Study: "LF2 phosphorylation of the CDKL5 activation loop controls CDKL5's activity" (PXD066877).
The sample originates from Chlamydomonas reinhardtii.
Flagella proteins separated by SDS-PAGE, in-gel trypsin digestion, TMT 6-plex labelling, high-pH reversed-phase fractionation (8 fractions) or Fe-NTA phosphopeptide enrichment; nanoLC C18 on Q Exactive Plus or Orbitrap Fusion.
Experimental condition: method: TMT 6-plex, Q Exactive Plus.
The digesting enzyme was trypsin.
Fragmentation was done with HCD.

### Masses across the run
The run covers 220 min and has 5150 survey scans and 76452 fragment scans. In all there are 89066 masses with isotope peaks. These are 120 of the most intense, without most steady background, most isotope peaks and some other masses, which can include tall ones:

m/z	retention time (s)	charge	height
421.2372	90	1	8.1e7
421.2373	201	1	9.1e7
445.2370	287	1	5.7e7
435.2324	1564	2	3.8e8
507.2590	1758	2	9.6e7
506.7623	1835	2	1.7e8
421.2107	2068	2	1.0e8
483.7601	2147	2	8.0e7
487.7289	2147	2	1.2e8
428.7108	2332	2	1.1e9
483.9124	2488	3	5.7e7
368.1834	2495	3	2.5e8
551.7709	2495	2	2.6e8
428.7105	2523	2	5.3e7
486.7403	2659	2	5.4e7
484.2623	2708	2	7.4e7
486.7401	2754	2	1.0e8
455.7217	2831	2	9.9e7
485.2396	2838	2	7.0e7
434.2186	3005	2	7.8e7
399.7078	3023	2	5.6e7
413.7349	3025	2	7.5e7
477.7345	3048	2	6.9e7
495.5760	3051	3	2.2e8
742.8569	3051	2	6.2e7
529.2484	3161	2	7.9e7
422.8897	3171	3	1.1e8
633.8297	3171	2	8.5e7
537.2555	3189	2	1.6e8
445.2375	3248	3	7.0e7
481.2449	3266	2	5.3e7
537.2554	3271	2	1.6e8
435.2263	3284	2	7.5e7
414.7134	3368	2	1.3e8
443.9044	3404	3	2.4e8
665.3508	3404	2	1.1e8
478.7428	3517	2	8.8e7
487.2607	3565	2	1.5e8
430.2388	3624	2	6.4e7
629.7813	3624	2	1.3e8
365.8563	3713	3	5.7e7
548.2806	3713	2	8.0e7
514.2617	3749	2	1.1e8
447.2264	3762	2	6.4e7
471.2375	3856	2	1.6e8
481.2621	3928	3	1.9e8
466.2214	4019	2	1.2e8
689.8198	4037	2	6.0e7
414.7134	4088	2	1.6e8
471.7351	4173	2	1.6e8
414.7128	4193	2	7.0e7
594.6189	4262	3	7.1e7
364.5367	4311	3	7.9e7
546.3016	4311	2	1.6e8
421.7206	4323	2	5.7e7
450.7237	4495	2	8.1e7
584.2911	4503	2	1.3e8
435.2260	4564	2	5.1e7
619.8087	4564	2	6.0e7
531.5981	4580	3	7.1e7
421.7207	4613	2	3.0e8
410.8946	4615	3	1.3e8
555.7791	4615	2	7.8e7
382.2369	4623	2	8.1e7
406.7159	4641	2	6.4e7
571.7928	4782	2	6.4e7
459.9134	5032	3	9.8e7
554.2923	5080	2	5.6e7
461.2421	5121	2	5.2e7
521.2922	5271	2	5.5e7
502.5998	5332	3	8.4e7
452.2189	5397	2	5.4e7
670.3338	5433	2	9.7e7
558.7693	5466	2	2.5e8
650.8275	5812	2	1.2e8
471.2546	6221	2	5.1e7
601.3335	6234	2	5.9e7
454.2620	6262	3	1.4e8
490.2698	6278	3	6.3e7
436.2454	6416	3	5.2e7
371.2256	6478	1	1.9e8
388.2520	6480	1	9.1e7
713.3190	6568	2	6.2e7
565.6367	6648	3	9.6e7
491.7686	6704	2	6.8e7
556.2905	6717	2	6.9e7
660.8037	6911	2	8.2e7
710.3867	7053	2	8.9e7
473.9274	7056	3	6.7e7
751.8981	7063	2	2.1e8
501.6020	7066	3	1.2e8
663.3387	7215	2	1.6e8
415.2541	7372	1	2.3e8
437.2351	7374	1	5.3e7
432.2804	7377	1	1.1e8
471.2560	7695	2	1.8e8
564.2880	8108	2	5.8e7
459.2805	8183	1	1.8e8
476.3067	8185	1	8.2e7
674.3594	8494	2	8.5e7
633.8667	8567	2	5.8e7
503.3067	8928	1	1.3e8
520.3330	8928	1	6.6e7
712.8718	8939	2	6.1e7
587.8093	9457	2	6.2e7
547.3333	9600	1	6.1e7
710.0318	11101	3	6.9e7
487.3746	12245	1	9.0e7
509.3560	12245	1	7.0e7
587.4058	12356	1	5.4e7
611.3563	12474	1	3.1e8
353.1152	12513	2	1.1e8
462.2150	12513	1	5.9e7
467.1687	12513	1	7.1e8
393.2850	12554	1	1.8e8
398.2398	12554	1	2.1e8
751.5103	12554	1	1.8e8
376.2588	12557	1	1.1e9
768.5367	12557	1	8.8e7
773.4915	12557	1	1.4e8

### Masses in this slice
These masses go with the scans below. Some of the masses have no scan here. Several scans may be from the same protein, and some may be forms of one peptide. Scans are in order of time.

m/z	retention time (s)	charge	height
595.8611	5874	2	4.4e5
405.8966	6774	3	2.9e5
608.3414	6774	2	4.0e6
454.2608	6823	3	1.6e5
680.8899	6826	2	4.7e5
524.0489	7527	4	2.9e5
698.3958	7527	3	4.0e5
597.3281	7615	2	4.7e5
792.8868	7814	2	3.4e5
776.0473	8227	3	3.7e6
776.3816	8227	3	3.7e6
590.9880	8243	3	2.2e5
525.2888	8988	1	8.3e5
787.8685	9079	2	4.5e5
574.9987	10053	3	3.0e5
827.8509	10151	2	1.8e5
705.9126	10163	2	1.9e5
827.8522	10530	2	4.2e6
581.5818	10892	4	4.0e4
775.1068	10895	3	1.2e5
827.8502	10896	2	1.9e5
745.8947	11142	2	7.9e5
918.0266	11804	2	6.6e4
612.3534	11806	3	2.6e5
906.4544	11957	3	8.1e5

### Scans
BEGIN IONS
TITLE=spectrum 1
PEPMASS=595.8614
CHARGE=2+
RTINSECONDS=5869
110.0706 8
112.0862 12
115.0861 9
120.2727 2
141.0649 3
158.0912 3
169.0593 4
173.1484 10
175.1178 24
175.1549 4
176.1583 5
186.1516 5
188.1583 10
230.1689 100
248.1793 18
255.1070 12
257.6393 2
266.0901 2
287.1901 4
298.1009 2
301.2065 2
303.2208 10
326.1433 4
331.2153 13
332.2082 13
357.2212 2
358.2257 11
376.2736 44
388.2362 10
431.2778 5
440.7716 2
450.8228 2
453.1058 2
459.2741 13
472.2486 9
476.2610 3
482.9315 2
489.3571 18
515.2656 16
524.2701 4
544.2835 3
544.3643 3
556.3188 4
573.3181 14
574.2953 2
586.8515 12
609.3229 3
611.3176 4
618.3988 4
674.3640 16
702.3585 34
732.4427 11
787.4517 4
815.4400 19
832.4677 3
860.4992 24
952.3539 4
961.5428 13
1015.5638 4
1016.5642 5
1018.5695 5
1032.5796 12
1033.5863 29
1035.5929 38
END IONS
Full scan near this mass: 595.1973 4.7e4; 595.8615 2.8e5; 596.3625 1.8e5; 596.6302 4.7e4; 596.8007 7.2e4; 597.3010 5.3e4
Proposed sequence: (tmt)-TGANEIK(tmt) (high, 99%)
Peak assignments:
  376.2736 y1 +K(tmt)
  489.3571 y2 +I
  618.3988 y3 +E
  732.4427 y4 +N
  860.4992 y6 +GA
  331.2153 b1 +(tmt)-T
  388.2362 b2 +G
  459.2741 b3 +A
  573.3181 b4 +N
  702.3585 b5 +E
  815.4400 b6 +I
  303.2208 a1
  431.2778 a3
  674.3640 a5
  787.4517 a6
  586.8515 parent-H2O++
  230.1689 tag ion

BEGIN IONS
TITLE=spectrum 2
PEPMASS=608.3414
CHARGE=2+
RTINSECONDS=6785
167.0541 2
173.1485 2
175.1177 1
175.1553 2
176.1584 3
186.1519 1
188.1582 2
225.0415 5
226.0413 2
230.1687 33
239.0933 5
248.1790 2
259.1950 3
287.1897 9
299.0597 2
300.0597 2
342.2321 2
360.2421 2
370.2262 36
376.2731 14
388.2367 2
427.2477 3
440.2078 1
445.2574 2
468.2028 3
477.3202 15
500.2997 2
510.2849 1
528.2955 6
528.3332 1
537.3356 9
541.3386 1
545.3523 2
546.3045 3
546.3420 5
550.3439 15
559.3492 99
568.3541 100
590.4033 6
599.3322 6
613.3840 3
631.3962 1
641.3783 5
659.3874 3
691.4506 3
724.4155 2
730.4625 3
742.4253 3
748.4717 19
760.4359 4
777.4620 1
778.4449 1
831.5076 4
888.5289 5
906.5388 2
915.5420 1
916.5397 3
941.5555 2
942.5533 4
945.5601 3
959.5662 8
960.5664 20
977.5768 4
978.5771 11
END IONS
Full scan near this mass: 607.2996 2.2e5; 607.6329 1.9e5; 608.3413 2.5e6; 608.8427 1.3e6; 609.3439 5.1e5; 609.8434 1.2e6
Proposed sequence: (tmt)-GT(ph)GTITK(tmt) (high, 98%)
Peak assignments:
  376.2731 y1 +K(tmt)
  477.3202 y2 +T
  590.4033 y3 +I
  691.4506 y4 +T
  748.4717 y5 +G
  287.1897 b1 +(tmt)-G
  468.2028 b2 +T(ph)
  730.4625 y5-H2O
  831.5076 y6-H3PO4
  370.2262 b2-H3PO4
  427.2477 b3-H3PO4
  528.2955 b4-H3PO4
  641.3783 b5-H3PO4
  742.4253 b6-H3PO4
  259.1950 a1
  440.2078 a2
  559.3492 parent-H3PO4++
  599.3322 parent-H2O++
  230.1687 tag ion

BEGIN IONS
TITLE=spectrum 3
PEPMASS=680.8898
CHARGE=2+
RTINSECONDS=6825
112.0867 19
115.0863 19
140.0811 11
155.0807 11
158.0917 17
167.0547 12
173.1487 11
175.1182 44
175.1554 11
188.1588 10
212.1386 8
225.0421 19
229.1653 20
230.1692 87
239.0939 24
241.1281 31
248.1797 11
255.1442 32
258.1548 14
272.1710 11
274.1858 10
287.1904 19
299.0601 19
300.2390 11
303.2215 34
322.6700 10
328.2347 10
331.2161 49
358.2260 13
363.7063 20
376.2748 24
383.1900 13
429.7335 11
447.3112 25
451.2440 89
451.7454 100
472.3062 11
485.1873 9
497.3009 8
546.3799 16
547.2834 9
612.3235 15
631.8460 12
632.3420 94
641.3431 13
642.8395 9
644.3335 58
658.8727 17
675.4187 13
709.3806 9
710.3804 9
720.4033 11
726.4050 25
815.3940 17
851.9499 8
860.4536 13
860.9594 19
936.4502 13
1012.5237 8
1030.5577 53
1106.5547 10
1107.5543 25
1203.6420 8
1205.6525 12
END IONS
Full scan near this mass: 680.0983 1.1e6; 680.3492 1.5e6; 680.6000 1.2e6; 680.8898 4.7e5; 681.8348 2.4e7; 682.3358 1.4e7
Proposed sequence: (tmt)-TPEEEVAK(tmt) (high, 99%)
Peak assignments:
  376.2748 y1 +K(tmt)
  447.3112 y2 +A
  546.3799 y3 +V
  675.4187 y4 +E
  1030.5577 y7 +PEE
  331.2161 b1 +(tmt)-T
  815.3940 b5
  303.2215 a1
  230.1692 tag ion

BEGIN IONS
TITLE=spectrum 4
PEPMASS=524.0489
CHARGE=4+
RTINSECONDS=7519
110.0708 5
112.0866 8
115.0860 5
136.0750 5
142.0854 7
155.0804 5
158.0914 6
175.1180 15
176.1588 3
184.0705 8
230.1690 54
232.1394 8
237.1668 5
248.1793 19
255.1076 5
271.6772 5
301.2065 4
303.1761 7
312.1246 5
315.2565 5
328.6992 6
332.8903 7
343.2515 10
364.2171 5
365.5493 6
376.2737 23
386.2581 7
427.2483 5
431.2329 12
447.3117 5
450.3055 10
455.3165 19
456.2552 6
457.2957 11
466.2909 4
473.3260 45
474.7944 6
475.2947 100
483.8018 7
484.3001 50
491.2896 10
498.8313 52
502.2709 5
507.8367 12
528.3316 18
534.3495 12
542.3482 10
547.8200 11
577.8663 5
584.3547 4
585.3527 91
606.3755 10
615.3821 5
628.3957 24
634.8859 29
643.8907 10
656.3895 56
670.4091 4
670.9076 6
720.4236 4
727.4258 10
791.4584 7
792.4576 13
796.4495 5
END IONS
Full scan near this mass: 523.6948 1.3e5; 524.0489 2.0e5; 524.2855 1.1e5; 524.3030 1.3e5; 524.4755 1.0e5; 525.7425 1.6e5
Proposed sequence: (tmt)-IGGAGAAGGSAPK(tmt)S(ph)PK(tmt) (high, 99%)
Peak assignments:
  376.2737 y1 +K(tmt)
  473.3260 y2 +P
  237.1668 y2++
  547.8200 y5++ +PK(tmt)S(ph)
  365.5493 y5+++
  456.2552 y9+++
  343.2515 b1 +(tmt)-I
  457.2957 b3 +GG
  528.3316 b4 +A
  585.3527 b5 +G
  656.3895 b6 +A
  727.4258 b7 +A
  455.3165 y2-H2O
  542.3482 y3-H3PO4
  271.6772 y3-H3PO4++
  450.3055 y4-H3PO4++
  498.8313 y5-H3PO4++
  534.3495 y6-H3PO4++
  577.8663 y7-H3PO4++
  606.3755 y8-H3PO4++
  634.8859 y9-H3PO4++
  670.4091 y10-H3PO4++
  315.2565 a1
  628.3957 a6
  230.1690 tag ion
  670.9076 y10-H3PO4++ 13C

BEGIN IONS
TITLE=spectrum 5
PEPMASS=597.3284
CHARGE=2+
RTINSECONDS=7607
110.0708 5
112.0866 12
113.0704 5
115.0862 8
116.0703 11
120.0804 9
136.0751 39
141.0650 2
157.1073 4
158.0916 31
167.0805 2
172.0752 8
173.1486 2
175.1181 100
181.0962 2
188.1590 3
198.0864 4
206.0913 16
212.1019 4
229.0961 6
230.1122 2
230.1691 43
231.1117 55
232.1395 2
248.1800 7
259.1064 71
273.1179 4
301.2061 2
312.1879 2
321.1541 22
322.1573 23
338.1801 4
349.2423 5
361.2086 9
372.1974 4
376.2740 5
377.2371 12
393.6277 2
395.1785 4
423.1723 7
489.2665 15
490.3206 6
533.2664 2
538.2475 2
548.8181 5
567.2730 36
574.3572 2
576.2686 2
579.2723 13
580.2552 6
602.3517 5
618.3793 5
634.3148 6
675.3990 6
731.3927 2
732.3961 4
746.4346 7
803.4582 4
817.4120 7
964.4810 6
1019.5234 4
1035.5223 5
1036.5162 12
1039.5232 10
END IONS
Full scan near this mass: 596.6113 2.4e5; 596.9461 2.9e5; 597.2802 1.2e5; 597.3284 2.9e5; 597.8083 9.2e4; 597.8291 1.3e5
Proposed sequence: (tmt)-FLQGAGTDR (high, 99%)
Peak assignments:
  175.1181 y1 +R
  576.2686 y6
  817.4120 y8 +LQ
  377.2371 b1 +(tmt)-F
  490.3206 b2 +L
  618.3793 b3 +Q
  675.3990 b4 +G
  746.4346 b5 +A
  803.4582 b6 +G
  1019.5234 b8 +TD
  157.1073 y1-H2O
  158.0916 y1-NH3
  273.1179 y2-NH3
  349.2423 a1
  212.1019 internal AGT-H2O
  230.1122 internal AGT
  112.0866 R-NH3 immonium
  120.0804 F immonium
  230.1691 tag ion

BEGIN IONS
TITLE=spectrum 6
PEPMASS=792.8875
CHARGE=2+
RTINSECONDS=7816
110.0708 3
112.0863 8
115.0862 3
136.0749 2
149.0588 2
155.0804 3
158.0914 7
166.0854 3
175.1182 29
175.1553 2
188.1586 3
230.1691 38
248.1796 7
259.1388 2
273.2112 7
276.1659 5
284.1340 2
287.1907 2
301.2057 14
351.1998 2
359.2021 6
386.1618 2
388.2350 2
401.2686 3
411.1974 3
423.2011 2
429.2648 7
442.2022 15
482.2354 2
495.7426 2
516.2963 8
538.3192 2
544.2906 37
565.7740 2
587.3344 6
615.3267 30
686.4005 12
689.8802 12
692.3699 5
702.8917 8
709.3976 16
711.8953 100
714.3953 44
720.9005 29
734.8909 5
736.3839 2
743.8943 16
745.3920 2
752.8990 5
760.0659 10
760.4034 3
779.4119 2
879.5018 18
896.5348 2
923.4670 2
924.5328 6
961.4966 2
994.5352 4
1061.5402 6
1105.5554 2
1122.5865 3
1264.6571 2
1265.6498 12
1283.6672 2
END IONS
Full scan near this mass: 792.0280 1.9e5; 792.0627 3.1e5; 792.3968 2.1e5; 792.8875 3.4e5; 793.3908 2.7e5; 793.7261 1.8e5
Proposed sequence: (tmt)-AQDAVPIGT(ph)M(ox)TR (high, 99%)
Peak assignments:
  175.1182 y1 +R
  276.1659 y2 +T
  423.2011 y3 +M(ox)
  301.2057 b1 +(tmt)-A
  429.2648 b2 +Q
  544.2906 b3 +D
  615.3267 b4 +A
  714.3953 b5 +V
  924.5328 b7 +PI
  158.0914 y1-NH3
  259.1388 y2-NH3
  359.2021 y3-CH4SO
  273.2112 a1
  401.2686 a2
  516.2963 a3
  587.3344 a4
  686.4005 a5
  896.5348 a7
  743.8943 parent-H3PO4++
  112.0863 R-NH3 immonium
  230.1691 tag ion

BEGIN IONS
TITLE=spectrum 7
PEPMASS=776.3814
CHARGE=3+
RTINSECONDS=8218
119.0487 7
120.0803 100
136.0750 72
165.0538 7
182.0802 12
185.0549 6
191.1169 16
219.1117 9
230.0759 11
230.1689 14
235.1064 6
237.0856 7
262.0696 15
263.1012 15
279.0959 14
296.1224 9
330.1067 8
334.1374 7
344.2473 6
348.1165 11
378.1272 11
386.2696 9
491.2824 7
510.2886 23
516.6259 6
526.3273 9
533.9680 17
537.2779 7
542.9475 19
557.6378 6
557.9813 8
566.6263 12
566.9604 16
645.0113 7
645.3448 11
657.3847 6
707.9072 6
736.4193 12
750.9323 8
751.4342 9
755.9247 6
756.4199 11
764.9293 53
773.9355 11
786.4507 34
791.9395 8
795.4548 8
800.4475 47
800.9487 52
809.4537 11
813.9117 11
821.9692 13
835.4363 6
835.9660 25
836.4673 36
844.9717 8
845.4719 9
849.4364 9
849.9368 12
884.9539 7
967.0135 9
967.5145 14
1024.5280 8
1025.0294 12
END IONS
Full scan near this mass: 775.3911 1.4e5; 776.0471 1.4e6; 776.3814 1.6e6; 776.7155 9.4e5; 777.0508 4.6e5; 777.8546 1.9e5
Proposed sequence: (tmt)-RAS(ph)K(tmt)AAGGSSTGGAAFDNY with an M+1 precursor (very low, 35%) or (tmt)-RASK(tmt)AAGGSS(ph)TGGAAFDNY with an M+1 precursor (very low, 35%) or (tmt)-RASK(tmt)AAGGS(ph)STGGAAFDNY with an M+1 precursor (very low, 25%)
The doubt is over which residue is modified.
Peak assignments for the leading candidate:
  182.0802 y1 +Y
  296.1224 y2 +N
  386.2696 b1 +(tmt)-R
  491.2824 b4++ +AS(ph)K(tmt)
  813.9117 b13++
  849.4364 b14++ +A
  884.9539 b15++ +A
  279.0959 y2-NH3
  526.3273 b3-H3PO4
  657.3847 b10-H3PO4++
  707.9072 b11-H3PO4++
  736.4193 b12-H3PO4++
  764.9293 b13-H3PO4++
  800.4475 b14-H3PO4++
  835.9660 b15-H3PO4++
  967.0135 b17-H3PO4++
  191.1169 internal AF-CO
  219.1117 internal AF
  230.0759 internal DN
  235.1064 internal FD-CO
  263.1012 internal FD
  334.1374 internal AFD
  120.0803 F immonium
  136.0750 Y immonium
  230.1689 tag ion
  800.9487 b14-H3PO4++ 13C
  836.4673 b15-H3PO4++ 13C
  849.9368 b14++ 13C
  967.5145 b17-H3PO4++ 13C

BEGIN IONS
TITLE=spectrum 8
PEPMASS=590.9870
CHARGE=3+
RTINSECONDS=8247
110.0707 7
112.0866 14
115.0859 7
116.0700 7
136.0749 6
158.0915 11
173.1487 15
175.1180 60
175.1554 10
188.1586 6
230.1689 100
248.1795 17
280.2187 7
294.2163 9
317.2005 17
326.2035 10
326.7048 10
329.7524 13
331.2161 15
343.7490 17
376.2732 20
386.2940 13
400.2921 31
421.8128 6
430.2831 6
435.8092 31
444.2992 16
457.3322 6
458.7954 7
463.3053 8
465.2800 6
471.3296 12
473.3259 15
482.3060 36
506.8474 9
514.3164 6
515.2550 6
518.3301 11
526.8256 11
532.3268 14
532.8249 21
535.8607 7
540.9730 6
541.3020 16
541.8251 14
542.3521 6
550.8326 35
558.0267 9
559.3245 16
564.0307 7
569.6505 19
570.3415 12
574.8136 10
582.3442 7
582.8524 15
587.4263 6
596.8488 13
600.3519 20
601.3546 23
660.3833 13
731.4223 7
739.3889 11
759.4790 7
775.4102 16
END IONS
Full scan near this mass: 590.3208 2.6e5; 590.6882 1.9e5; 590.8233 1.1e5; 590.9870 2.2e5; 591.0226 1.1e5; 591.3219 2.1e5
Proposed sequence: (tmt)-TLDK(tmt)FEM(ox)QER (high, 99%)
Peak assignments:
  175.1180 y1 +R
  331.2161 b1 +(tmt)-T
  444.2992 b2 +L
  559.3245 b3 +D
  458.7954 b4++ +K(tmt)
  532.3268 b5++ +F
  596.8488 b6++ +E
  158.0915 y1-NH3
  515.2550 y4-CH4SO
  569.6505 parent-CH4SO+++
  112.0866 R-NH3 immonium
  230.1689 tag ion

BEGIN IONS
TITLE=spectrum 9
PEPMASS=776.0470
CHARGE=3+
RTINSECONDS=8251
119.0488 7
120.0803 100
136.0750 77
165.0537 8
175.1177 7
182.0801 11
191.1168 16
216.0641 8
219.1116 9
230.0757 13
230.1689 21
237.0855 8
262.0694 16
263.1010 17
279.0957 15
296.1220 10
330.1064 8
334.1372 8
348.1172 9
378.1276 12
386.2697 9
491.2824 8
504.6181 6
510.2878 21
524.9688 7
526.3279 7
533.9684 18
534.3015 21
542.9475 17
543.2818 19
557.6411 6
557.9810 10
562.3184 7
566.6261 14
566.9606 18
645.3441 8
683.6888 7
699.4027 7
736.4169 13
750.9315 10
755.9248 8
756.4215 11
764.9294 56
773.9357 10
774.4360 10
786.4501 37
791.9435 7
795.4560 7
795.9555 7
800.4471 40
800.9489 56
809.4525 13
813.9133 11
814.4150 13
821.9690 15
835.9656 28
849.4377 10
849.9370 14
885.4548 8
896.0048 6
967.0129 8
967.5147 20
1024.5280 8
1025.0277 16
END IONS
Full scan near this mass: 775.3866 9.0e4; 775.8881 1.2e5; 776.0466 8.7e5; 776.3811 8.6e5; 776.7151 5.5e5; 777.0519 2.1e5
Proposed sequence: (tmt)-RAS(ph)K(tmt)AAGGSSTGGAAFDNY (medium, 80%) or (tmt)-RASK(tmt)AAGGSS(ph)TGGAAFDNY (very low, 10%) or (tmt)-RASK(tmt)AAGGSST(ph)GGAAFDNY (very low, 5%) or (tmt)-RASK(tmt)AAGGS(ph)STGGAAFDNY (very low, 5%)
The doubt is over which residue is modified.
Peak assignments for the leading candidate:
  182.0801 y1 +Y
  296.1220 y2 +N
  386.2697 b1 +(tmt)-R
  491.2824 b4++ +AS(ph)K(tmt)
  562.3184 b6++ +AA
  813.9133 b13++
  849.4377 b14++ +A
  279.0957 y2-NH3
  526.3279 b3-H3PO4
  736.4169 b12-H3PO4++
  764.9294 b13-H3PO4++
  800.4471 b14-H3PO4++
  835.9656 b15-H3PO4++
  967.0129 b17-H3PO4++
  334.1372 internal AFD
  120.0803 F immonium
  136.0750 Y immonium
  230.1689 tag ion
  800.9489 b14-H3PO4++ 13C
  814.4150 b13++ 13C
  849.9370 b14++ 13C

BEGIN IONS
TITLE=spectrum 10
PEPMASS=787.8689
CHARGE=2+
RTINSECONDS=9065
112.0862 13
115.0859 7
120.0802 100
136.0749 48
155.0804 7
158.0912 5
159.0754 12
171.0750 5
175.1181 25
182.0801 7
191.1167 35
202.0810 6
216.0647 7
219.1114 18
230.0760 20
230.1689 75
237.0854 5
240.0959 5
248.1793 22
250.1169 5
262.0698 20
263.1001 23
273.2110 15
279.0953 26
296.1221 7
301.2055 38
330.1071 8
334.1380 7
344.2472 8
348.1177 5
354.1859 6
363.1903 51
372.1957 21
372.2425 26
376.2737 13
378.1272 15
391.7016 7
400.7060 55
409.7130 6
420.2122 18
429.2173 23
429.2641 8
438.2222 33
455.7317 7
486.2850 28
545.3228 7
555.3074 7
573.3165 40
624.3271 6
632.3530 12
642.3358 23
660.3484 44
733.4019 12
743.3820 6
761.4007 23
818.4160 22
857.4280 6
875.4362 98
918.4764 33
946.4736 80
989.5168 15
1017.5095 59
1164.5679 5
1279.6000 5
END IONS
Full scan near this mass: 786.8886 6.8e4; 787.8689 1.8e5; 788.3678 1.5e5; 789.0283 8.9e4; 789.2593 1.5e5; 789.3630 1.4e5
Proposed sequence: (tmt)-AAGGSSTGGAAFDNY (high, 99%)
Peak assignments:
  182.0801 y1 +Y
  296.1221 y2 +N
  301.2055 b1 +(tmt)-A
  372.2425 b2 +A
  429.2641 b3 +G
  486.2850 b4 +G
  573.3165 b5 +S
  660.3484 b6 +S
  761.4007 b7 +T
  818.4160 b8 +G
  875.4362 b9 +G
  946.4736 b10 +A
  1017.5095 b11 +A
  1164.5679 b12 +F
  1279.6000 b13 +D
  279.0953 y2-NH3
  555.3074 b5-H2O
  642.3358 b6-H2O
  743.3820 b7-H2O
  857.4280 b9-H2O
  273.2110 a1
  344.2472 a2
  545.3228 a5
  632.3530 a6
  733.4019 a7
  918.4764 a10
  989.5168 a11
  159.0754 internal TG
  191.1167 internal AF-CO
  202.0810 internal GGS
  219.1114 internal AF
  230.0760 internal DN
  263.1001 internal FD
  334.1380 internal AFD
  120.0802 F immonium
  136.0749 Y immonium
  230.1689 tag ion

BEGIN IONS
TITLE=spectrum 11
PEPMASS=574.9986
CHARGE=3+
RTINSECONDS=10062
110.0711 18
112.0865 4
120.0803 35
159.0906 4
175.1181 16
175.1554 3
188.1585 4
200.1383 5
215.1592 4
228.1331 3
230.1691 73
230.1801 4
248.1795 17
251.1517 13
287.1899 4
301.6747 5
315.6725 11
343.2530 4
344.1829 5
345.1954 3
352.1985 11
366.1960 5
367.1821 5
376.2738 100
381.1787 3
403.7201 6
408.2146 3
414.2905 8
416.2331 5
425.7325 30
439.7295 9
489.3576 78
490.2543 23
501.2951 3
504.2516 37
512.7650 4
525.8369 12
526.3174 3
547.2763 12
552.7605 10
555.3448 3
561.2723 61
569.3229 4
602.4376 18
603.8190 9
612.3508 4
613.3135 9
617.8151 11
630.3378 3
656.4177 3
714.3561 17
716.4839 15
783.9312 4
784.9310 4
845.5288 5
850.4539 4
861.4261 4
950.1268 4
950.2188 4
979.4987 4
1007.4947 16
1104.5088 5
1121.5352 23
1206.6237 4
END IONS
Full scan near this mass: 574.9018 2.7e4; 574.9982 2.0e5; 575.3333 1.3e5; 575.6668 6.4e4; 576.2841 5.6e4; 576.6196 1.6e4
Proposed sequence: (tmt)-RDETFENIIK(tmt) (high, 99%)
Peak assignments:
  376.2738 y1 +K(tmt)
  489.3576 y2 +I
  602.4376 y3 +I
  716.4839 y4 +N
  845.5288 y5 +E
  501.2951 b2 +(tmt)-RD
  251.1517 b2++
  630.3378 b3 +E
  315.6725 b3++
  366.1960 b4++ +T
  439.7295 b5++ +F
  1007.4947 b6 +E
  504.2516 b6++
  1121.5352 b7 +N
  561.2723 b7++
  617.8151 b8++ +I
  613.3135 b3-NH3
  714.3561 b4-NH3
  861.4261 b5-NH3
  1104.5088 b7-NH3
  552.7605 b7-NH3++
  979.4987 a6
  569.3229 parent-NH3+++
  200.1383 internal NI-CO
  228.1331 internal NI
  112.0865 R-NH3 immonium
  120.0803 F immonium
  230.1691 tag ion

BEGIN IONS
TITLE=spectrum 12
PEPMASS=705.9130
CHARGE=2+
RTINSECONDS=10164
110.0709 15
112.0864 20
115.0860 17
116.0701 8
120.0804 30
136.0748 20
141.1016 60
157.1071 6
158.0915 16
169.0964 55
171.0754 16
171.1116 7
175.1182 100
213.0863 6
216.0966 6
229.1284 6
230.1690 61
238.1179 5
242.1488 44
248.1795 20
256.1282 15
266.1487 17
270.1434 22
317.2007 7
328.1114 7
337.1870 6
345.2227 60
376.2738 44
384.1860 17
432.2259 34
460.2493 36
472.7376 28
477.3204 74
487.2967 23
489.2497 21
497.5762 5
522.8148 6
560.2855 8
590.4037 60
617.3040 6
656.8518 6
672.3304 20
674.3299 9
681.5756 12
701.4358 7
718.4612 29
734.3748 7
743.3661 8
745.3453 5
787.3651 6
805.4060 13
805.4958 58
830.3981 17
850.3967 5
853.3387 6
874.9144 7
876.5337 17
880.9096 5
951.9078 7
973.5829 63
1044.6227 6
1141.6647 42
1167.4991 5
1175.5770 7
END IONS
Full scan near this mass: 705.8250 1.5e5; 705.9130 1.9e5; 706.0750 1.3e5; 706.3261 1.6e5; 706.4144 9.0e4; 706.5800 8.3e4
Proposed sequence: (ac)-AGVPAPASQLTK(tmt) (high, 99%)
Peak assignments:
  376.2738 y1 +K(tmt)
  477.3204 y2 +T
  590.4037 y3 +L
  718.4612 y4 +Q
  805.4958 y5 +S
  876.5337 y6 +A
  973.5829 y7 +P
  487.2967 y7++
  1044.6227 y8 +A
  522.8148 y8++
  1141.6647 y9 +P
  171.0754 b2 +(ac)-AG
  270.1434 b3 +V
  701.4358 y4-NH3
  242.1488 a3
  238.1179 internal PAS-H2O
  256.1282 internal PAS
  266.1487 internal PAP
  337.1870 internal PAPA
  384.1860 internal PASQ
  230.1690 tag ion

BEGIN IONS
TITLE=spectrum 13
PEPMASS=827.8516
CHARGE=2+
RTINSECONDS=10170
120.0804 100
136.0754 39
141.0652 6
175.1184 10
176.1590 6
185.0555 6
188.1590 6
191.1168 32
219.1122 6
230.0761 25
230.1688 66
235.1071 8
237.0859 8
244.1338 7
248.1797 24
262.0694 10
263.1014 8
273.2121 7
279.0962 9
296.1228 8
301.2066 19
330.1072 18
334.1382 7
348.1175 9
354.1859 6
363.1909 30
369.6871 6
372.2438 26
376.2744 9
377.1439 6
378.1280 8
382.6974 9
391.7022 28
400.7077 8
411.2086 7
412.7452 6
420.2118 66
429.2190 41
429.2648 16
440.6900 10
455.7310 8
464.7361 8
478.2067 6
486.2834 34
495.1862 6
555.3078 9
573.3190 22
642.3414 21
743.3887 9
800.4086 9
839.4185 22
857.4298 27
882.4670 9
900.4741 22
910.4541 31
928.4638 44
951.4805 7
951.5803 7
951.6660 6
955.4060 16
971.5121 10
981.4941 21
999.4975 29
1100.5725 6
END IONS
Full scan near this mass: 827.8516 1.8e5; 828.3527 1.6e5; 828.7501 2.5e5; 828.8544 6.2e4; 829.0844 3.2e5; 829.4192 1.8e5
Compared with scan 10, this peptide measures about 79.97 Da heavier. The peaks in common include scan 10's b1, b2, b3, b4, b5 and y2. Moved by the same mass: that scan's b9 to 955.4060.
Proposed sequence: (tmt)-AAGGSS(ph)TGGAAFDNY (medium, 75%) or (tmt)-AAGGSST(ph)GGAAFDNY (very low, 20%)
The doubt is over which residue is modified.
Peak assignments for the leading candidate:
  296.1228 y2 +NY
  301.2066 b1 +(tmt)-A
  372.2438 b2 +A
  429.2648 b3 +G
  486.2834 b4 +G
  573.3190 b5 +S
  955.4060 b9
  279.0962 y2-NH3
  555.3078 b5-H2O
  642.3414 b6-H3PO4
  743.3887 b7-H3PO4
  800.4086 b8-H3PO4
  857.4298 b9-H3PO4
  928.4638 b10-H3PO4
  999.4975 b11-H3PO4
  273.2121 a1
  334.1382 internal AFD
  377.1439 internal FDN
  120.0804 F immonium
  136.0754 Y immonium
  230.1688 tag ion

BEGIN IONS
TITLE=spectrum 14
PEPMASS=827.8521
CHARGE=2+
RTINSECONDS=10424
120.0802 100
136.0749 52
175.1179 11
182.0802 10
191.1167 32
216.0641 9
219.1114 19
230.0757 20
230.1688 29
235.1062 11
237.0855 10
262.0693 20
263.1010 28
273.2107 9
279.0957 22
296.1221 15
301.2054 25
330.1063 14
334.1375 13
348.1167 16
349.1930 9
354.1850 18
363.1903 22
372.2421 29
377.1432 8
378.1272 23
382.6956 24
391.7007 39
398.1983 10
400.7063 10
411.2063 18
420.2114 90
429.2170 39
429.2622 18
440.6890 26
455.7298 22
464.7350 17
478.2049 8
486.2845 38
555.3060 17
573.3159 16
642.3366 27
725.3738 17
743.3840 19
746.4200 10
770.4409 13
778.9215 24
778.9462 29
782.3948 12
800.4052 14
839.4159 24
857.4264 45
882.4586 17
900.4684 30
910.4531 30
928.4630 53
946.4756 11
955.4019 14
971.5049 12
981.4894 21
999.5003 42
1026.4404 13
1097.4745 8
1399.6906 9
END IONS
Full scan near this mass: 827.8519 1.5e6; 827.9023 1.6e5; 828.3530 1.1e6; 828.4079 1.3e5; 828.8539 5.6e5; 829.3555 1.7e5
Against scan 10, the neutral mass is about 79.97 Da heavier. The peaks in common include that scan's b1, b2, b3, b4, b5, y1 and y2. Shifted by that mass: that scan's b9 to 955.4019, b10 to 1026.4404, b11 to 1097.4745.
Proposed sequence: (tmt)-AAGGSS(ph)TGGAAFDNY (medium, 75%) or (tmt)-AAGGSST(ph)GGAAFDNY (very low, 20%)
The doubt is over which residue is modified.
Peak assignments for the leading candidate:
  182.0802 y1 +Y
  296.1221 y2 +N
  301.2054 b1 +(tmt)-A
  372.2421 b2 +A
  429.2622 b3 +G
  486.2845 b4 +G
  573.3159 b5 +S
  955.4019 b9
  1026.4404 b10 +A
  1097.4745 b11 +A
  279.0957 y2-NH3
  555.3060 b5-H2O
  642.3366 b6-H3PO4
  743.3840 b7-H3PO4
  800.4052 b8-H3PO4
  857.4264 b9-H3PO4
  928.4630 b10-H3PO4
  999.5003 b11-H3PO4
  273.2107 a1
  191.1167 internal AF-CO
  219.1114 internal AF
  230.0757 internal DN
  235.1062 internal FD-CO
  263.1010 internal FD
  334.1375 internal AFD
  377.1432 internal FDN
  120.0802 F immonium
  136.0749 Y immonium
  230.1688 tag ion

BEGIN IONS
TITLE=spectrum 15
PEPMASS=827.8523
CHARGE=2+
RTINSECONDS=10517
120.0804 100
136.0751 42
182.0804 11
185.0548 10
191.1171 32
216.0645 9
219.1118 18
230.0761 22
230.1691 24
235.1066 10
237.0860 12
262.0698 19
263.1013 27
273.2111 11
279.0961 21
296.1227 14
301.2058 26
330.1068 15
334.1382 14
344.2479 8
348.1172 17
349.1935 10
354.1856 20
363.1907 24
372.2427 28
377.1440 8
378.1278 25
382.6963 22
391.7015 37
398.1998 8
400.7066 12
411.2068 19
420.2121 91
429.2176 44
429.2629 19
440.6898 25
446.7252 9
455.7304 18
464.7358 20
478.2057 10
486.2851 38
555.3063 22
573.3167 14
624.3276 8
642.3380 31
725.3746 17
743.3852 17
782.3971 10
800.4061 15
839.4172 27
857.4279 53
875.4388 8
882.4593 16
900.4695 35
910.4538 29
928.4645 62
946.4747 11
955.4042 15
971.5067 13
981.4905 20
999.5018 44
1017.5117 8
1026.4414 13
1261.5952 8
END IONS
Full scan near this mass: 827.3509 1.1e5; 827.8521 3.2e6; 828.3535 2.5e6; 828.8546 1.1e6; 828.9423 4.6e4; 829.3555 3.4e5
Relative to scan 10, the neutral mass is about 79.97 Da heavier. Shared peaks include scan 10's b1, b2, b3, b4, b5, y1 and y2. Moved by the same mass: scan 10's b9 to 955.4042, b10 to 1026.4414.
Proposed sequence: (tmt)-AAGGSS(ph)TGGAAFDNY (medium, 75%) or (tmt)-AAGGSST(ph)GGAAFDNY (very low, 20%)
The doubt is over which residue is modified.
Peak assignments for the leading candidate:
  182.0804 y1 +Y
  296.1227 y2 +N
  301.2058 b1 +(tmt)-A
  372.2427 b2 +A
  429.2629 b3 +G
  486.2851 b4 +G
  573.3167 b5 +S
  955.4042 b9
  1026.4414 b10 +A
  279.0961 y2-NH3
  555.3063 b5-H2O
  642.3380 b6-H3PO4
  743.3852 b7-H3PO4
  800.4061 b8-H3PO4
  857.4279 b9-H3PO4
  928.4645 b10-H3PO4
  999.5018 b11-H3PO4
  1261.5952 b13-H3PO4
  273.2111 a1
  344.2479 a2
  191.1171 internal AF-CO
  219.1118 internal AF
  230.0761 internal DN
  235.1066 internal FD-CO
  263.1013 internal FD
  334.1382 internal AFD
  377.1440 internal FDN
  120.0804 F immonium
  136.0751 Y immonium
  230.1691 tag ion

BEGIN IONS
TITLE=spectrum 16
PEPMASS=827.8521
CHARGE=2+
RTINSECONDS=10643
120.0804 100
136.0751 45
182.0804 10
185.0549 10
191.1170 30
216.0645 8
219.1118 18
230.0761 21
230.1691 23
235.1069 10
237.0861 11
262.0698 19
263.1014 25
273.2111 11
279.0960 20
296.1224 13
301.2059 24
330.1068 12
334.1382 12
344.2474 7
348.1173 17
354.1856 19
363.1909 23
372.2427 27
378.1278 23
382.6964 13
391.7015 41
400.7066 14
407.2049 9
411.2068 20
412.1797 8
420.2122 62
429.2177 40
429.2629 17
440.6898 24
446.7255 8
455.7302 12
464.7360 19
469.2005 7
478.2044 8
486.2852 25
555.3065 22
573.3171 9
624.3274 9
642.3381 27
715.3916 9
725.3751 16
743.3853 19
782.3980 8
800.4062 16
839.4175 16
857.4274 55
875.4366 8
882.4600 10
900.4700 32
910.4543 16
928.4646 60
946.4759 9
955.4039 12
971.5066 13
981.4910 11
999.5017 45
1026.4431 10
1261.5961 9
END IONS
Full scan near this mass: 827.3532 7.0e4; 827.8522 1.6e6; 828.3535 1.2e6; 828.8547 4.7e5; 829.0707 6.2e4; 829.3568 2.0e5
Compared with scan 10, this peptide measures about 79.97 Da heavier. The peaks in common include scan 10's b1, b2, b3, b4, b5, y1 and y2. Shifted by that mass: that scan's b9 to 955.4039, b10 to 1026.4431.
Proposed sequence: (tmt)-AAGGSS(ph)TGGAAFDNY (medium, 75%) or (tmt)-AAGGSST(ph)GGAAFDNY (very low, 20%)
The doubt is over which residue is modified.
Peak assignments for the leading candidate:
  182.0804 y1 +Y
  296.1224 y2 +N
  301.2059 b1 +(tmt)-A
  372.2427 b2 +A
  429.2629 b3 +G
  486.2852 b4 +G
  573.3171 b5 +S
  955.4039 b9
  1026.4431 b10 +A
  279.0960 y2-NH3
  555.3065 b5-H2O
  642.3381 b6-H3PO4
  743.3853 b7-H3PO4
  800.4062 b8-H3PO4
  857.4274 b9-H3PO4
  928.4646 b10-H3PO4
  999.5017 b11-H3PO4
  1261.5961 b13-H3PO4
  273.2111 a1
  344.2474 a2
  191.1170 internal AF-CO
  219.1118 internal AF
  230.0761 internal DN
  235.1069 internal FD-CO
  263.1014 internal FD
  334.1382 internal AFD
  120.0804 F immonium
  136.0751 Y immonium
  230.1691 tag ion

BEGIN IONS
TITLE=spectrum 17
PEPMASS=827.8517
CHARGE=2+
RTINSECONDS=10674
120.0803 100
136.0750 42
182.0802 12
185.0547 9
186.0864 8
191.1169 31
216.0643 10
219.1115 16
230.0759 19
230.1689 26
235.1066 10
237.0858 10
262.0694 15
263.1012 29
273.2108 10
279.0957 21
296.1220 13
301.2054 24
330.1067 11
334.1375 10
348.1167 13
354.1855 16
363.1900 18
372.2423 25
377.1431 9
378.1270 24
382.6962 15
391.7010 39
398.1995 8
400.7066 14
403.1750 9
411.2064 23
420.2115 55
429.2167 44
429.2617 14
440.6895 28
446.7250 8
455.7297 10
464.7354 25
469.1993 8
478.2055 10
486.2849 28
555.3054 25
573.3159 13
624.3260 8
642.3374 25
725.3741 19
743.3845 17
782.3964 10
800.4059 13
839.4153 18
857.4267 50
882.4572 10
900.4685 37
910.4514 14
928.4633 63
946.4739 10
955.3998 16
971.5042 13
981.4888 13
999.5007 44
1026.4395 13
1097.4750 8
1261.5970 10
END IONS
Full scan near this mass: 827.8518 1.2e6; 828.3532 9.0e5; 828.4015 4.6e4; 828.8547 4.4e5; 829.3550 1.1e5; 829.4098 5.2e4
Compared with scan 10, this peptide measures about 79.97 Da heavier. The peaks in common include that scan's b1, b2, b3, b4, b5, y1 and y2. Shifted by that mass: scan 10's b9 to 955.3998, b10 to 1026.4395, b11 to 1097.4750.
Proposed sequence: (tmt)-AAGGSS(ph)TGGAAFDNY (medium, 70%) or (tmt)-AAGGSST(ph)GGAAFDNY (very low, 20%)
The doubt is over which residue is modified.
Peak assignments for the leading candidate:
  182.0802 y1 +Y
  296.1220 y2 +N
  301.2054 b1 +(tmt)-A
  372.2423 b2 +A
  429.2617 b3 +G
  486.2849 b4 +G
  573.3159 b5 +S
  955.3998 b9
  1026.4395 b10 +A
  1097.4750 b11 +A
  279.0957 y2-NH3
  555.3054 b5-H2O
  642.3374 b6-H3PO4
  743.3845 b7-H3PO4
  800.4059 b8-H3PO4
  857.4267 b9-H3PO4
  928.4633 b10-H3PO4
  999.5007 b11-H3PO4
  1261.5970 b13-H3PO4
  273.2108 a1
  186.0864 internal AGG
  191.1169 internal AF-CO
  219.1115 internal AF
  230.0759 internal DN
  235.1066 internal FD-CO
  263.1012 internal FD
  334.1375 internal AFD
  377.1431 internal FDN
  120.0803 F immonium
  136.0750 Y immonium
  230.1689 tag ion

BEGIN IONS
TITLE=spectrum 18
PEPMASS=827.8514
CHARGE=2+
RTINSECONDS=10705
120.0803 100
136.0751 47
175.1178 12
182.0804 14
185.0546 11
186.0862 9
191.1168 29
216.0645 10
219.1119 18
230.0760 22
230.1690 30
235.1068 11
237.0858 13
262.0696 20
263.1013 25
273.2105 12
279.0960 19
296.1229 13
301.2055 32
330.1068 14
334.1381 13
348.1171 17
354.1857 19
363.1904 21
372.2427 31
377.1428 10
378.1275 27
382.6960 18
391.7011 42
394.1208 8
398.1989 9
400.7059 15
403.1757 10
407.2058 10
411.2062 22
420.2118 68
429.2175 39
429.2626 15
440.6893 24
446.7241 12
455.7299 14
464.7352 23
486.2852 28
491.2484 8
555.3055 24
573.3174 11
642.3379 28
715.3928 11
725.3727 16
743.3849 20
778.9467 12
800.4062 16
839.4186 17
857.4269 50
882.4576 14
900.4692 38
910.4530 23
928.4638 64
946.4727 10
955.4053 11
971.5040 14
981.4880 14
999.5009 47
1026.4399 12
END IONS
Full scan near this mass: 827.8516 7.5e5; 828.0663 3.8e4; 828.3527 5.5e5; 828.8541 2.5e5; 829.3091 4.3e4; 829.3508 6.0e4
Relative to scan 10, the neutral mass is about 79.96 Da heavier. Shared peaks include that scan's b1, b2, b3, b4, b5, y1 and y2. Moved by the same mass: scan 10's b9 to 955.4053, b10 to 1026.4399.
Proposed sequence: (tmt)-AAGGSS(ph)TGGAAFDNY (medium, 75%) or (tmt)-AAGGSST(ph)GGAAFDNY (very low, 20%)
The doubt is over which residue is modified.
Peak assignments for the leading candidate:
  182.0804 y1 +Y
  296.1229 y2 +N
  301.2055 b1 +(tmt)-A
  372.2427 b2 +A
  429.2626 b3 +G
  486.2852 b4 +G
  573.3174 b5 +S
  955.4053 b9
  1026.4399 b10 +A
  279.0960 y2-NH3
  394.1208 y3-NH3
  555.3055 b5-H2O
  642.3379 b6-H3PO4
  743.3849 b7-H3PO4
  800.4062 b8-H3PO4
  857.4269 b9-H3PO4
  928.4638 b10-H3PO4
  999.5009 b11-H3PO4
  273.2105 a1
  186.0862 internal AGG
  191.1168 internal AF-CO
  219.1119 internal AF
  230.0760 internal DN
  235.1068 internal FD-CO
  263.1013 internal FD
  334.1381 internal AFD
  377.1428 internal FDN
  120.0803 F immonium
  136.0751 Y immonium
  230.1690 tag ion

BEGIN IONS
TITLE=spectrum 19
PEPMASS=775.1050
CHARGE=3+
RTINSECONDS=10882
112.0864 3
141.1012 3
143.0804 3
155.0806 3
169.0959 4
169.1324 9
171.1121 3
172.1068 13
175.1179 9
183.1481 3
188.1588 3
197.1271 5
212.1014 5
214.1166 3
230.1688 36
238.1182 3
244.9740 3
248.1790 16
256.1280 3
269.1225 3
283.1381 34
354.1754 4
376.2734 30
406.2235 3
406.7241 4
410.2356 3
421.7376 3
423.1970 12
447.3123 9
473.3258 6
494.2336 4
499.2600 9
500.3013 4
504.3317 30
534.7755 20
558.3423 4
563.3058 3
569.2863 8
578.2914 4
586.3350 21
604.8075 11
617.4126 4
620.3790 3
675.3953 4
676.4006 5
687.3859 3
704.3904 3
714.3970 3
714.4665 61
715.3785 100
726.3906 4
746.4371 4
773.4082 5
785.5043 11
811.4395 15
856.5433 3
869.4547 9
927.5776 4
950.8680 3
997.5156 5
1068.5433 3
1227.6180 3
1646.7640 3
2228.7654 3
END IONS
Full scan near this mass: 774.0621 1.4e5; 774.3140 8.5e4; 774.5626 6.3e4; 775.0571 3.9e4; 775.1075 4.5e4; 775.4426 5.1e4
Proposed sequence: (tmt)-AEGVEPGQASAVAAAAPLGAK(tmt) (high, 99%)
Peak assignments:
  376.2734 y1 +K(tmt)
  447.3123 y2 +A
  504.3317 y3 +G
  617.4126 y4 +L
  714.4665 y5 +P
  785.5043 y6 +A
  856.5433 y7 +A
  927.5776 y8 +A
  586.3350 b4
  715.3785 b5 +E
  869.4547 b7 +PG
  997.5156 b8 +Q
  1068.5433 b9 +A
  558.3423 a4
  687.3859 a5
  141.1012 internal AP-CO
  143.0804 internal AA
  155.0806 internal PG
  169.0959 internal AP
  171.1121 internal AV
  214.1166 internal AAA
  283.1381 internal PGQ
  354.1754 internal PGQA
  230.1688 tag ion

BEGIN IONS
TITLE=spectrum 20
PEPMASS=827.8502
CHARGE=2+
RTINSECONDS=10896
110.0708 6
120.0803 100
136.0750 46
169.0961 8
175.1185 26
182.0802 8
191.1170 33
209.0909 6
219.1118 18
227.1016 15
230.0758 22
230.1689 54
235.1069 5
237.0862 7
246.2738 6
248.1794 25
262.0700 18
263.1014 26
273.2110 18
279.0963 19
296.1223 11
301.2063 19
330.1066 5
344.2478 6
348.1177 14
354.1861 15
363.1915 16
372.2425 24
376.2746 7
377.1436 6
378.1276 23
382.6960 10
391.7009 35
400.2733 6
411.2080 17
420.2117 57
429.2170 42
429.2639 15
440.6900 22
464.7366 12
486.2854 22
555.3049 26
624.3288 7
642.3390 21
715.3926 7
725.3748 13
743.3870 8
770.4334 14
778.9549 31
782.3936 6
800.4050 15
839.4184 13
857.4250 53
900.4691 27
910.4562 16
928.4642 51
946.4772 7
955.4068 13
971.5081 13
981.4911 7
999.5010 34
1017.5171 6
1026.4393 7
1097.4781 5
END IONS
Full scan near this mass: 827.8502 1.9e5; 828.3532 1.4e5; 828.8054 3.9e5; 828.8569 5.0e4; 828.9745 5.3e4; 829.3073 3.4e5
Compared with scan 10, this peptide measures about 79.96 Da heavier. Recurring here: scan 10's b1, b2, b3, b4, y1 and y2. Shifted by that mass: scan 10's b9 to 955.4068, b10 to 1026.4393, b11 to 1097.4781.
Proposed sequence: (tmt)-AAGGS(ph)STGGAAFDNY (medium, 65%) or (tmt)-AAGGSS(ph)TGGAAFDNY (very low, 25%) or (tmt)-AAGGSST(ph)GGAAFDNY (very low, 10%)
The doubt is over which residue is modified.
Peak assignments for the leading candidate:
  182.0802 y1 +Y
  296.1223 y2 +N
  301.2063 b1 +(tmt)-A
  372.2425 b2 +A
  429.2639 b3 +G
  486.2854 b4 +G
  955.4068 b9
  1026.4393 b10 +A
  1097.4781 b11 +A
  279.0963 y2-NH3
  555.3049 b5-H3PO4
  642.3390 b6-H3PO4
  743.3870 b7-H3PO4
  800.4050 b8-H3PO4
  857.4250 b9-H3PO4
  928.4642 b10-H3PO4
  999.5010 b11-H3PO4
  273.2110 a1
  344.2478 a2
  191.1170 internal AF-CO
  219.1118 internal AF
  230.0758 internal DN
  235.1069 internal FD-CO
  263.1014 internal FD
  377.1436 internal FDN
  120.0803 F immonium
  136.0750 Y immonium
  230.1689 tag ion

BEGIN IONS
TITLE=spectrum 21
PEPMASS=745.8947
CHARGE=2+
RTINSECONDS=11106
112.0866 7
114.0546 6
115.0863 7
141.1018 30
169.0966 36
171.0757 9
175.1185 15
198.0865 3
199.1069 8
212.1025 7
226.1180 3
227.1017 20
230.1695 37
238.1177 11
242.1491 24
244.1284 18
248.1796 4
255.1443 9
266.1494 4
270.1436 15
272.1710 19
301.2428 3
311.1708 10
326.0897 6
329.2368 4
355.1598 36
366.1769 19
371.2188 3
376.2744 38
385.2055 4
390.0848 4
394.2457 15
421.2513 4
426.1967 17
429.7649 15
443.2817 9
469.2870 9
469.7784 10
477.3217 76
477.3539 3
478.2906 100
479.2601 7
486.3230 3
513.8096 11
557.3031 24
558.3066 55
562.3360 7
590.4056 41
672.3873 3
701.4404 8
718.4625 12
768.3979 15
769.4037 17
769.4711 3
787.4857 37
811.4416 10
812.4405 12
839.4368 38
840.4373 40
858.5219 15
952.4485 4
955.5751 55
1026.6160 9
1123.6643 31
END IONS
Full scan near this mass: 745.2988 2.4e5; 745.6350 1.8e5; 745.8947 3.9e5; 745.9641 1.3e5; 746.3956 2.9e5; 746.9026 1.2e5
Against scan 12, the neutral mass is about 79.96 Da heavier. Recurring here: scan 12's b2, b3, y1, y2, y3 and y4.
Proposed sequence: (ac)-AGVPAPAS(ph)QLTK(tmt) (high, 99%)
Peak assignments:
  376.2744 y1 +K(tmt)
  477.3217 y2 +T
  590.4056 y3 +L
  718.4625 y4 +Q
  114.0546 b1 +(ac)-A
  171.0757 b2 +G
  270.1436 b3 +V
  701.4404 y4-NH3
  787.4857 y5-H3PO4
  858.5219 y6-H3PO4
  429.7649 y6-H3PO4++
  955.5751 y7-H3PO4
  478.2906 y7-H3PO4++
  1026.6160 y8-H3PO4
  513.8096 y8-H3PO4++
  1123.6643 y9-H3PO4
  562.3360 y9-H3PO4++
  242.1491 a3
  141.1018 internal PA-CO
  169.0966 internal PA
  266.1494 internal PAP
  230.1695 tag ion

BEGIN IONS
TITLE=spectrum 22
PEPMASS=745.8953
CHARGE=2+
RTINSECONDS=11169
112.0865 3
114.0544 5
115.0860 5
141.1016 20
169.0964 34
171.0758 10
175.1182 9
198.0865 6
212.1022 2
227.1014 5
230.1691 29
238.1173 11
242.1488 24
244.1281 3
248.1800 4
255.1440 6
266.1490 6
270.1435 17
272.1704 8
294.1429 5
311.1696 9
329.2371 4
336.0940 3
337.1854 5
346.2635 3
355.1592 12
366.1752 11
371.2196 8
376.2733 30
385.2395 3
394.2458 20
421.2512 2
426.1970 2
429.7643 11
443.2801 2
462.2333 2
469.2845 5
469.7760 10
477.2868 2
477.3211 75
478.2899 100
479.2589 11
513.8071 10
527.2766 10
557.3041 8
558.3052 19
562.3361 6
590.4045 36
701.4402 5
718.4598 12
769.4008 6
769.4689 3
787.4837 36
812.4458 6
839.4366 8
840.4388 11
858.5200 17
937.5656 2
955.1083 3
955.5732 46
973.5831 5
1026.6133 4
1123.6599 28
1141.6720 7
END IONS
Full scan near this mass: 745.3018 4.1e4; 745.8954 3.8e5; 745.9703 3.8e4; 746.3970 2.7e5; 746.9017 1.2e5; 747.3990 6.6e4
Same precursor as scan 21. The peaks in common include scan 21's b1, b2, b3, y1, y2, y3 and y4.
Proposed sequence: (ac)-AGVPAPAS(ph)QLTK(tmt) (high, 99%)
Peak assignments:
  376.2733 y1 +K(tmt)
  477.3211 y2 +T
  590.4045 y3 +L
  718.4598 y4 +Q
  527.2766 y7++ +PAS(ph)
  114.0544 b1 +(ac)-A
  171.0758 b2 +G
  270.1435 b3 +V
  701.4402 y4-NH3
  787.4837 y5-H3PO4
  858.5200 y6-H3PO4
  429.7643 y6-H3PO4++
  955.5732 y7-H3PO4
  478.2899 y7-H3PO4++
  1026.6133 y8-H3PO4
  513.8071 y8-H3PO4++
  1123.6599 y9-H3PO4
  562.3361 y9-H3PO4++
  242.1488 a3
  141.1016 internal PA-CO
  169.0964 internal PA
  266.1490 internal PAP
  336.0940 internal PAS(ph)
  337.1854 internal PAPA
  230.1691 tag ion

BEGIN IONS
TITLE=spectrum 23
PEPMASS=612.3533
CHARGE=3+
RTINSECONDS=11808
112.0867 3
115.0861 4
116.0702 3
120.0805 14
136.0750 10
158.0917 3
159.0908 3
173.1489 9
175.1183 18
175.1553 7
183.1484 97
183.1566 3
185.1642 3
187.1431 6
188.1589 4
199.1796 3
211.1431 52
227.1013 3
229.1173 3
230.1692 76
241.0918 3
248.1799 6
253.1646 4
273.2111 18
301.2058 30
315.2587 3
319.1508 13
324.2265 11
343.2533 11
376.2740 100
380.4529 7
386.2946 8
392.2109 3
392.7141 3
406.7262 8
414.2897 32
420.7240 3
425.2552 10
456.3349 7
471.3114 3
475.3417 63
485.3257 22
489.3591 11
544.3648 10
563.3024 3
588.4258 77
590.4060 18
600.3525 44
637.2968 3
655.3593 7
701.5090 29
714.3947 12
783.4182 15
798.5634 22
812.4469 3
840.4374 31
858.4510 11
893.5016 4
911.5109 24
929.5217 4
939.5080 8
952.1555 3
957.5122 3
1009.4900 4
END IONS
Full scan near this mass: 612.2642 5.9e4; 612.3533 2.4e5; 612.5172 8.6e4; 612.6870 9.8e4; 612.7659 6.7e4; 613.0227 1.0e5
Proposed sequence: (tmt)-ALADNS(ph)GVPLLVK(tmt) (high, 99%)
Peak assignments:
  376.2740 y1 +K(tmt)
  475.3417 y2 +V
  588.4258 y3 +L
  701.5090 y4 +L
  798.5634 y5 +P
  301.2058 b1 +(tmt)-A
  414.2897 b2 +L
  485.3257 b3 +A
  600.3525 b4 +D
  714.3947 b5 +N
  783.4182 b6-H3PO4
  840.4374 b7-H3PO4
  939.5080 b8-H3PO4
  273.2111 a1
  386.2946 a2
  183.1484 internal PL-CO
  211.1431 internal PL
  324.2265 internal PLL
  230.1692 tag ion

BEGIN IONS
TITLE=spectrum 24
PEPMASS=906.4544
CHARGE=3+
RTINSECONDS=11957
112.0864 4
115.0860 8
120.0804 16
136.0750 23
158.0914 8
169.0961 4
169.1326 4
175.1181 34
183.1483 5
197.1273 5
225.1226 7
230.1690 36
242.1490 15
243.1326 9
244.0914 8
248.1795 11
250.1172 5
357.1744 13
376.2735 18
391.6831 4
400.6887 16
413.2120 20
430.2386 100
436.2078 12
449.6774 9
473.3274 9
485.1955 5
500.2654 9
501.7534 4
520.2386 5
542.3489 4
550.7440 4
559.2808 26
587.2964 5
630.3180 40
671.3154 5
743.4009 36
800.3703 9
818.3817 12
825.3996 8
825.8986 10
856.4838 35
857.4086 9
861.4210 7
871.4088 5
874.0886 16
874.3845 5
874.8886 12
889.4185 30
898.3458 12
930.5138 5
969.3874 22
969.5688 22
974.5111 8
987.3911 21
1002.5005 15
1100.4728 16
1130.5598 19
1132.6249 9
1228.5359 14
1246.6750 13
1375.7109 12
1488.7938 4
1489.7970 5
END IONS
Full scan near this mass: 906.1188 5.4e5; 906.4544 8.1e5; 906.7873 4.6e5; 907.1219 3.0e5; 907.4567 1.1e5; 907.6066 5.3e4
Proposed sequence: (tmt)-S(ph)GGSSSGSALQLENYLLLAEPSAR with an M+1 precursor (very low, 35%) or (tmt)-SGGS(ph)SSGSALQLENYLLLAEPSAR with an M+1 precursor (very low, 30%) or (tmt)-SGGSS(ph)SGSALQLENYLLLAEPSAR with an M+1 precursor (very low, 20%) or (tmt)-SGGSSS(ph)GSALQLENYLLLAEPSAR with an M+1 precursor (very low, 15%)
The doubt is over which residue is modified.
Peak assignments for the leading candidate:
  175.1181 y1 +R
  430.2386 y4 +PSA
  559.2808 y5 +E
  630.3180 y6 +A
  743.4009 y7 +L
  856.4838 y8 +L
  969.5688 y9 +L
  1132.6249 y10 +Y
  1246.6750 y11 +N
  1375.7109 y12 +E
  1488.7938 y13 +L
  987.3911 b9
  1100.4728 b10 +L
  1228.5359 b11 +Q
  158.0914 y1-NH3
  413.2120 y4-NH3
  500.2654 b4-H3PO4
  587.2964 b5-H3PO4
  818.3817 b8-H3PO4
  898.3458 b8-H2O
  889.4185 b9-H3PO4
  969.3874 b9-H2O
  1002.5005 b10-H3PO4
  1130.5598 b11-H3PO4
  225.1226 internal LE-H2O
  242.1490 internal LQ
  243.1326 internal LE
  244.0914 internal EN
  357.1744 internal LEN
  520.2386 internal LENY
  112.0864 R-NH3 immonium
  136.0750 Y immonium
  230.1690 tag ion
  1489.7970 y13 13C

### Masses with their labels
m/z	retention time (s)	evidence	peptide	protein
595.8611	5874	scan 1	(tmt)-TGANEIK(tmt)	PHOT
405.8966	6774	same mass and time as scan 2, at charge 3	(tmt)-GT(ph)GTITK(tmt)	Uncharacterized protein (A8IXN7)
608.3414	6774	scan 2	(tmt)-GT(ph)GTITK(tmt)	Uncharacterized protein (A8IXN7)
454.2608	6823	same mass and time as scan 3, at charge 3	(tmt)-TPEEEVAK(tmt)	PHOT
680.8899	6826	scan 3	(tmt)-TPEEEVAK(tmt)	PHOT
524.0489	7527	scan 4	(tmt)-IGGAGAAGGSAPK(tmt)S(ph)PK(tmt)	PHOT
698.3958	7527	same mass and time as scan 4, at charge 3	(tmt)-IGGAGAAGGSAPK(tmt)S(ph)PK(tmt)	PHOT
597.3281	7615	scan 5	(tmt)-FLQGAGTDR	PHOT
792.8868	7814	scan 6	(tmt)-AQDAVPIGT(ph)M(ox)TR	Uncharacterized protein (A8IXN7)
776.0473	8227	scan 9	(tmt)-RAS(ph)K(tmt)AAGGSSTGGAAFDNY (site uncertain)	PHOT
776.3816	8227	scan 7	(tmt)-RAS(ph)K(tmt)AAGGSSTGGAAFDNY with an M+1 precursor (site uncertain)	PHOT
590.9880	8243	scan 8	(tmt)-TLDK(tmt)FEM(ox)QER	PHOT
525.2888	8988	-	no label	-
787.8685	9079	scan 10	(tmt)-AAGGSSTGGAAFDNY	PHOT
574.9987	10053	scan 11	(tmt)-RDETFENIIK(tmt)	PHOT
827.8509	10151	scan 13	(tmt)-AAGGSS(ph)TGGAAFDNY (site uncertain)	PHOT
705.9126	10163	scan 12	(ac)-AGVPAPASQLTK(tmt)	PHOT
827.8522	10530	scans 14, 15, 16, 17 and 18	(tmt)-AAGGSS(ph)TGGAAFDNY (site uncertain)	PHOT
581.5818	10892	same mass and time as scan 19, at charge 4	(tmt)-AEGVEPGQASAVAAAAPLGAK(tmt)	PHOT
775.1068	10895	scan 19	(tmt)-AEGVEPGQASAVAAAAPLGAK(tmt)	PHOT
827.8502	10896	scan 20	(tmt)-AAGGS(ph)STGGAAFDNY (site uncertain)	PHOT
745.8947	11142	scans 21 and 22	(ac)-AGVPAPAS(ph)QLTK(tmt)	PHOT
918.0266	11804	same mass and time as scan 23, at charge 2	(tmt)-ALADNS(ph)GVPLLVK(tmt)	PHOT
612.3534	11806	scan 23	(tmt)-ALADNS(ph)GVPLLVK(tmt)	PHOT
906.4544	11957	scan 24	(tmt)-S(ph)GGSSSGSALQLENYLLLAEPSAR with an M+1 precursor (site uncertain)	PHOT

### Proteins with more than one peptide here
- Scans 1, 3, 4, 5, 7, 8, 9, 10, 11, 12, 13, 14, 15, 16, 17, 18, 19, 20, 21, 22, 23 and 24: 12 peptides of Phototropin (PHOT, Q8LPD9). These scans cover residues 2-13, 131-143, 167-187, 252-260, 332-339, 434-443, 564-579, 585-608, 657-666, 701-707 and 731-749 of its 749 residues.
- Scans 2 and 6: 2 peptides of Uncharacterized protein (CHLRE_03g200950v5, A8IXN7). These scans cover residues 86-104 of its 139 residues.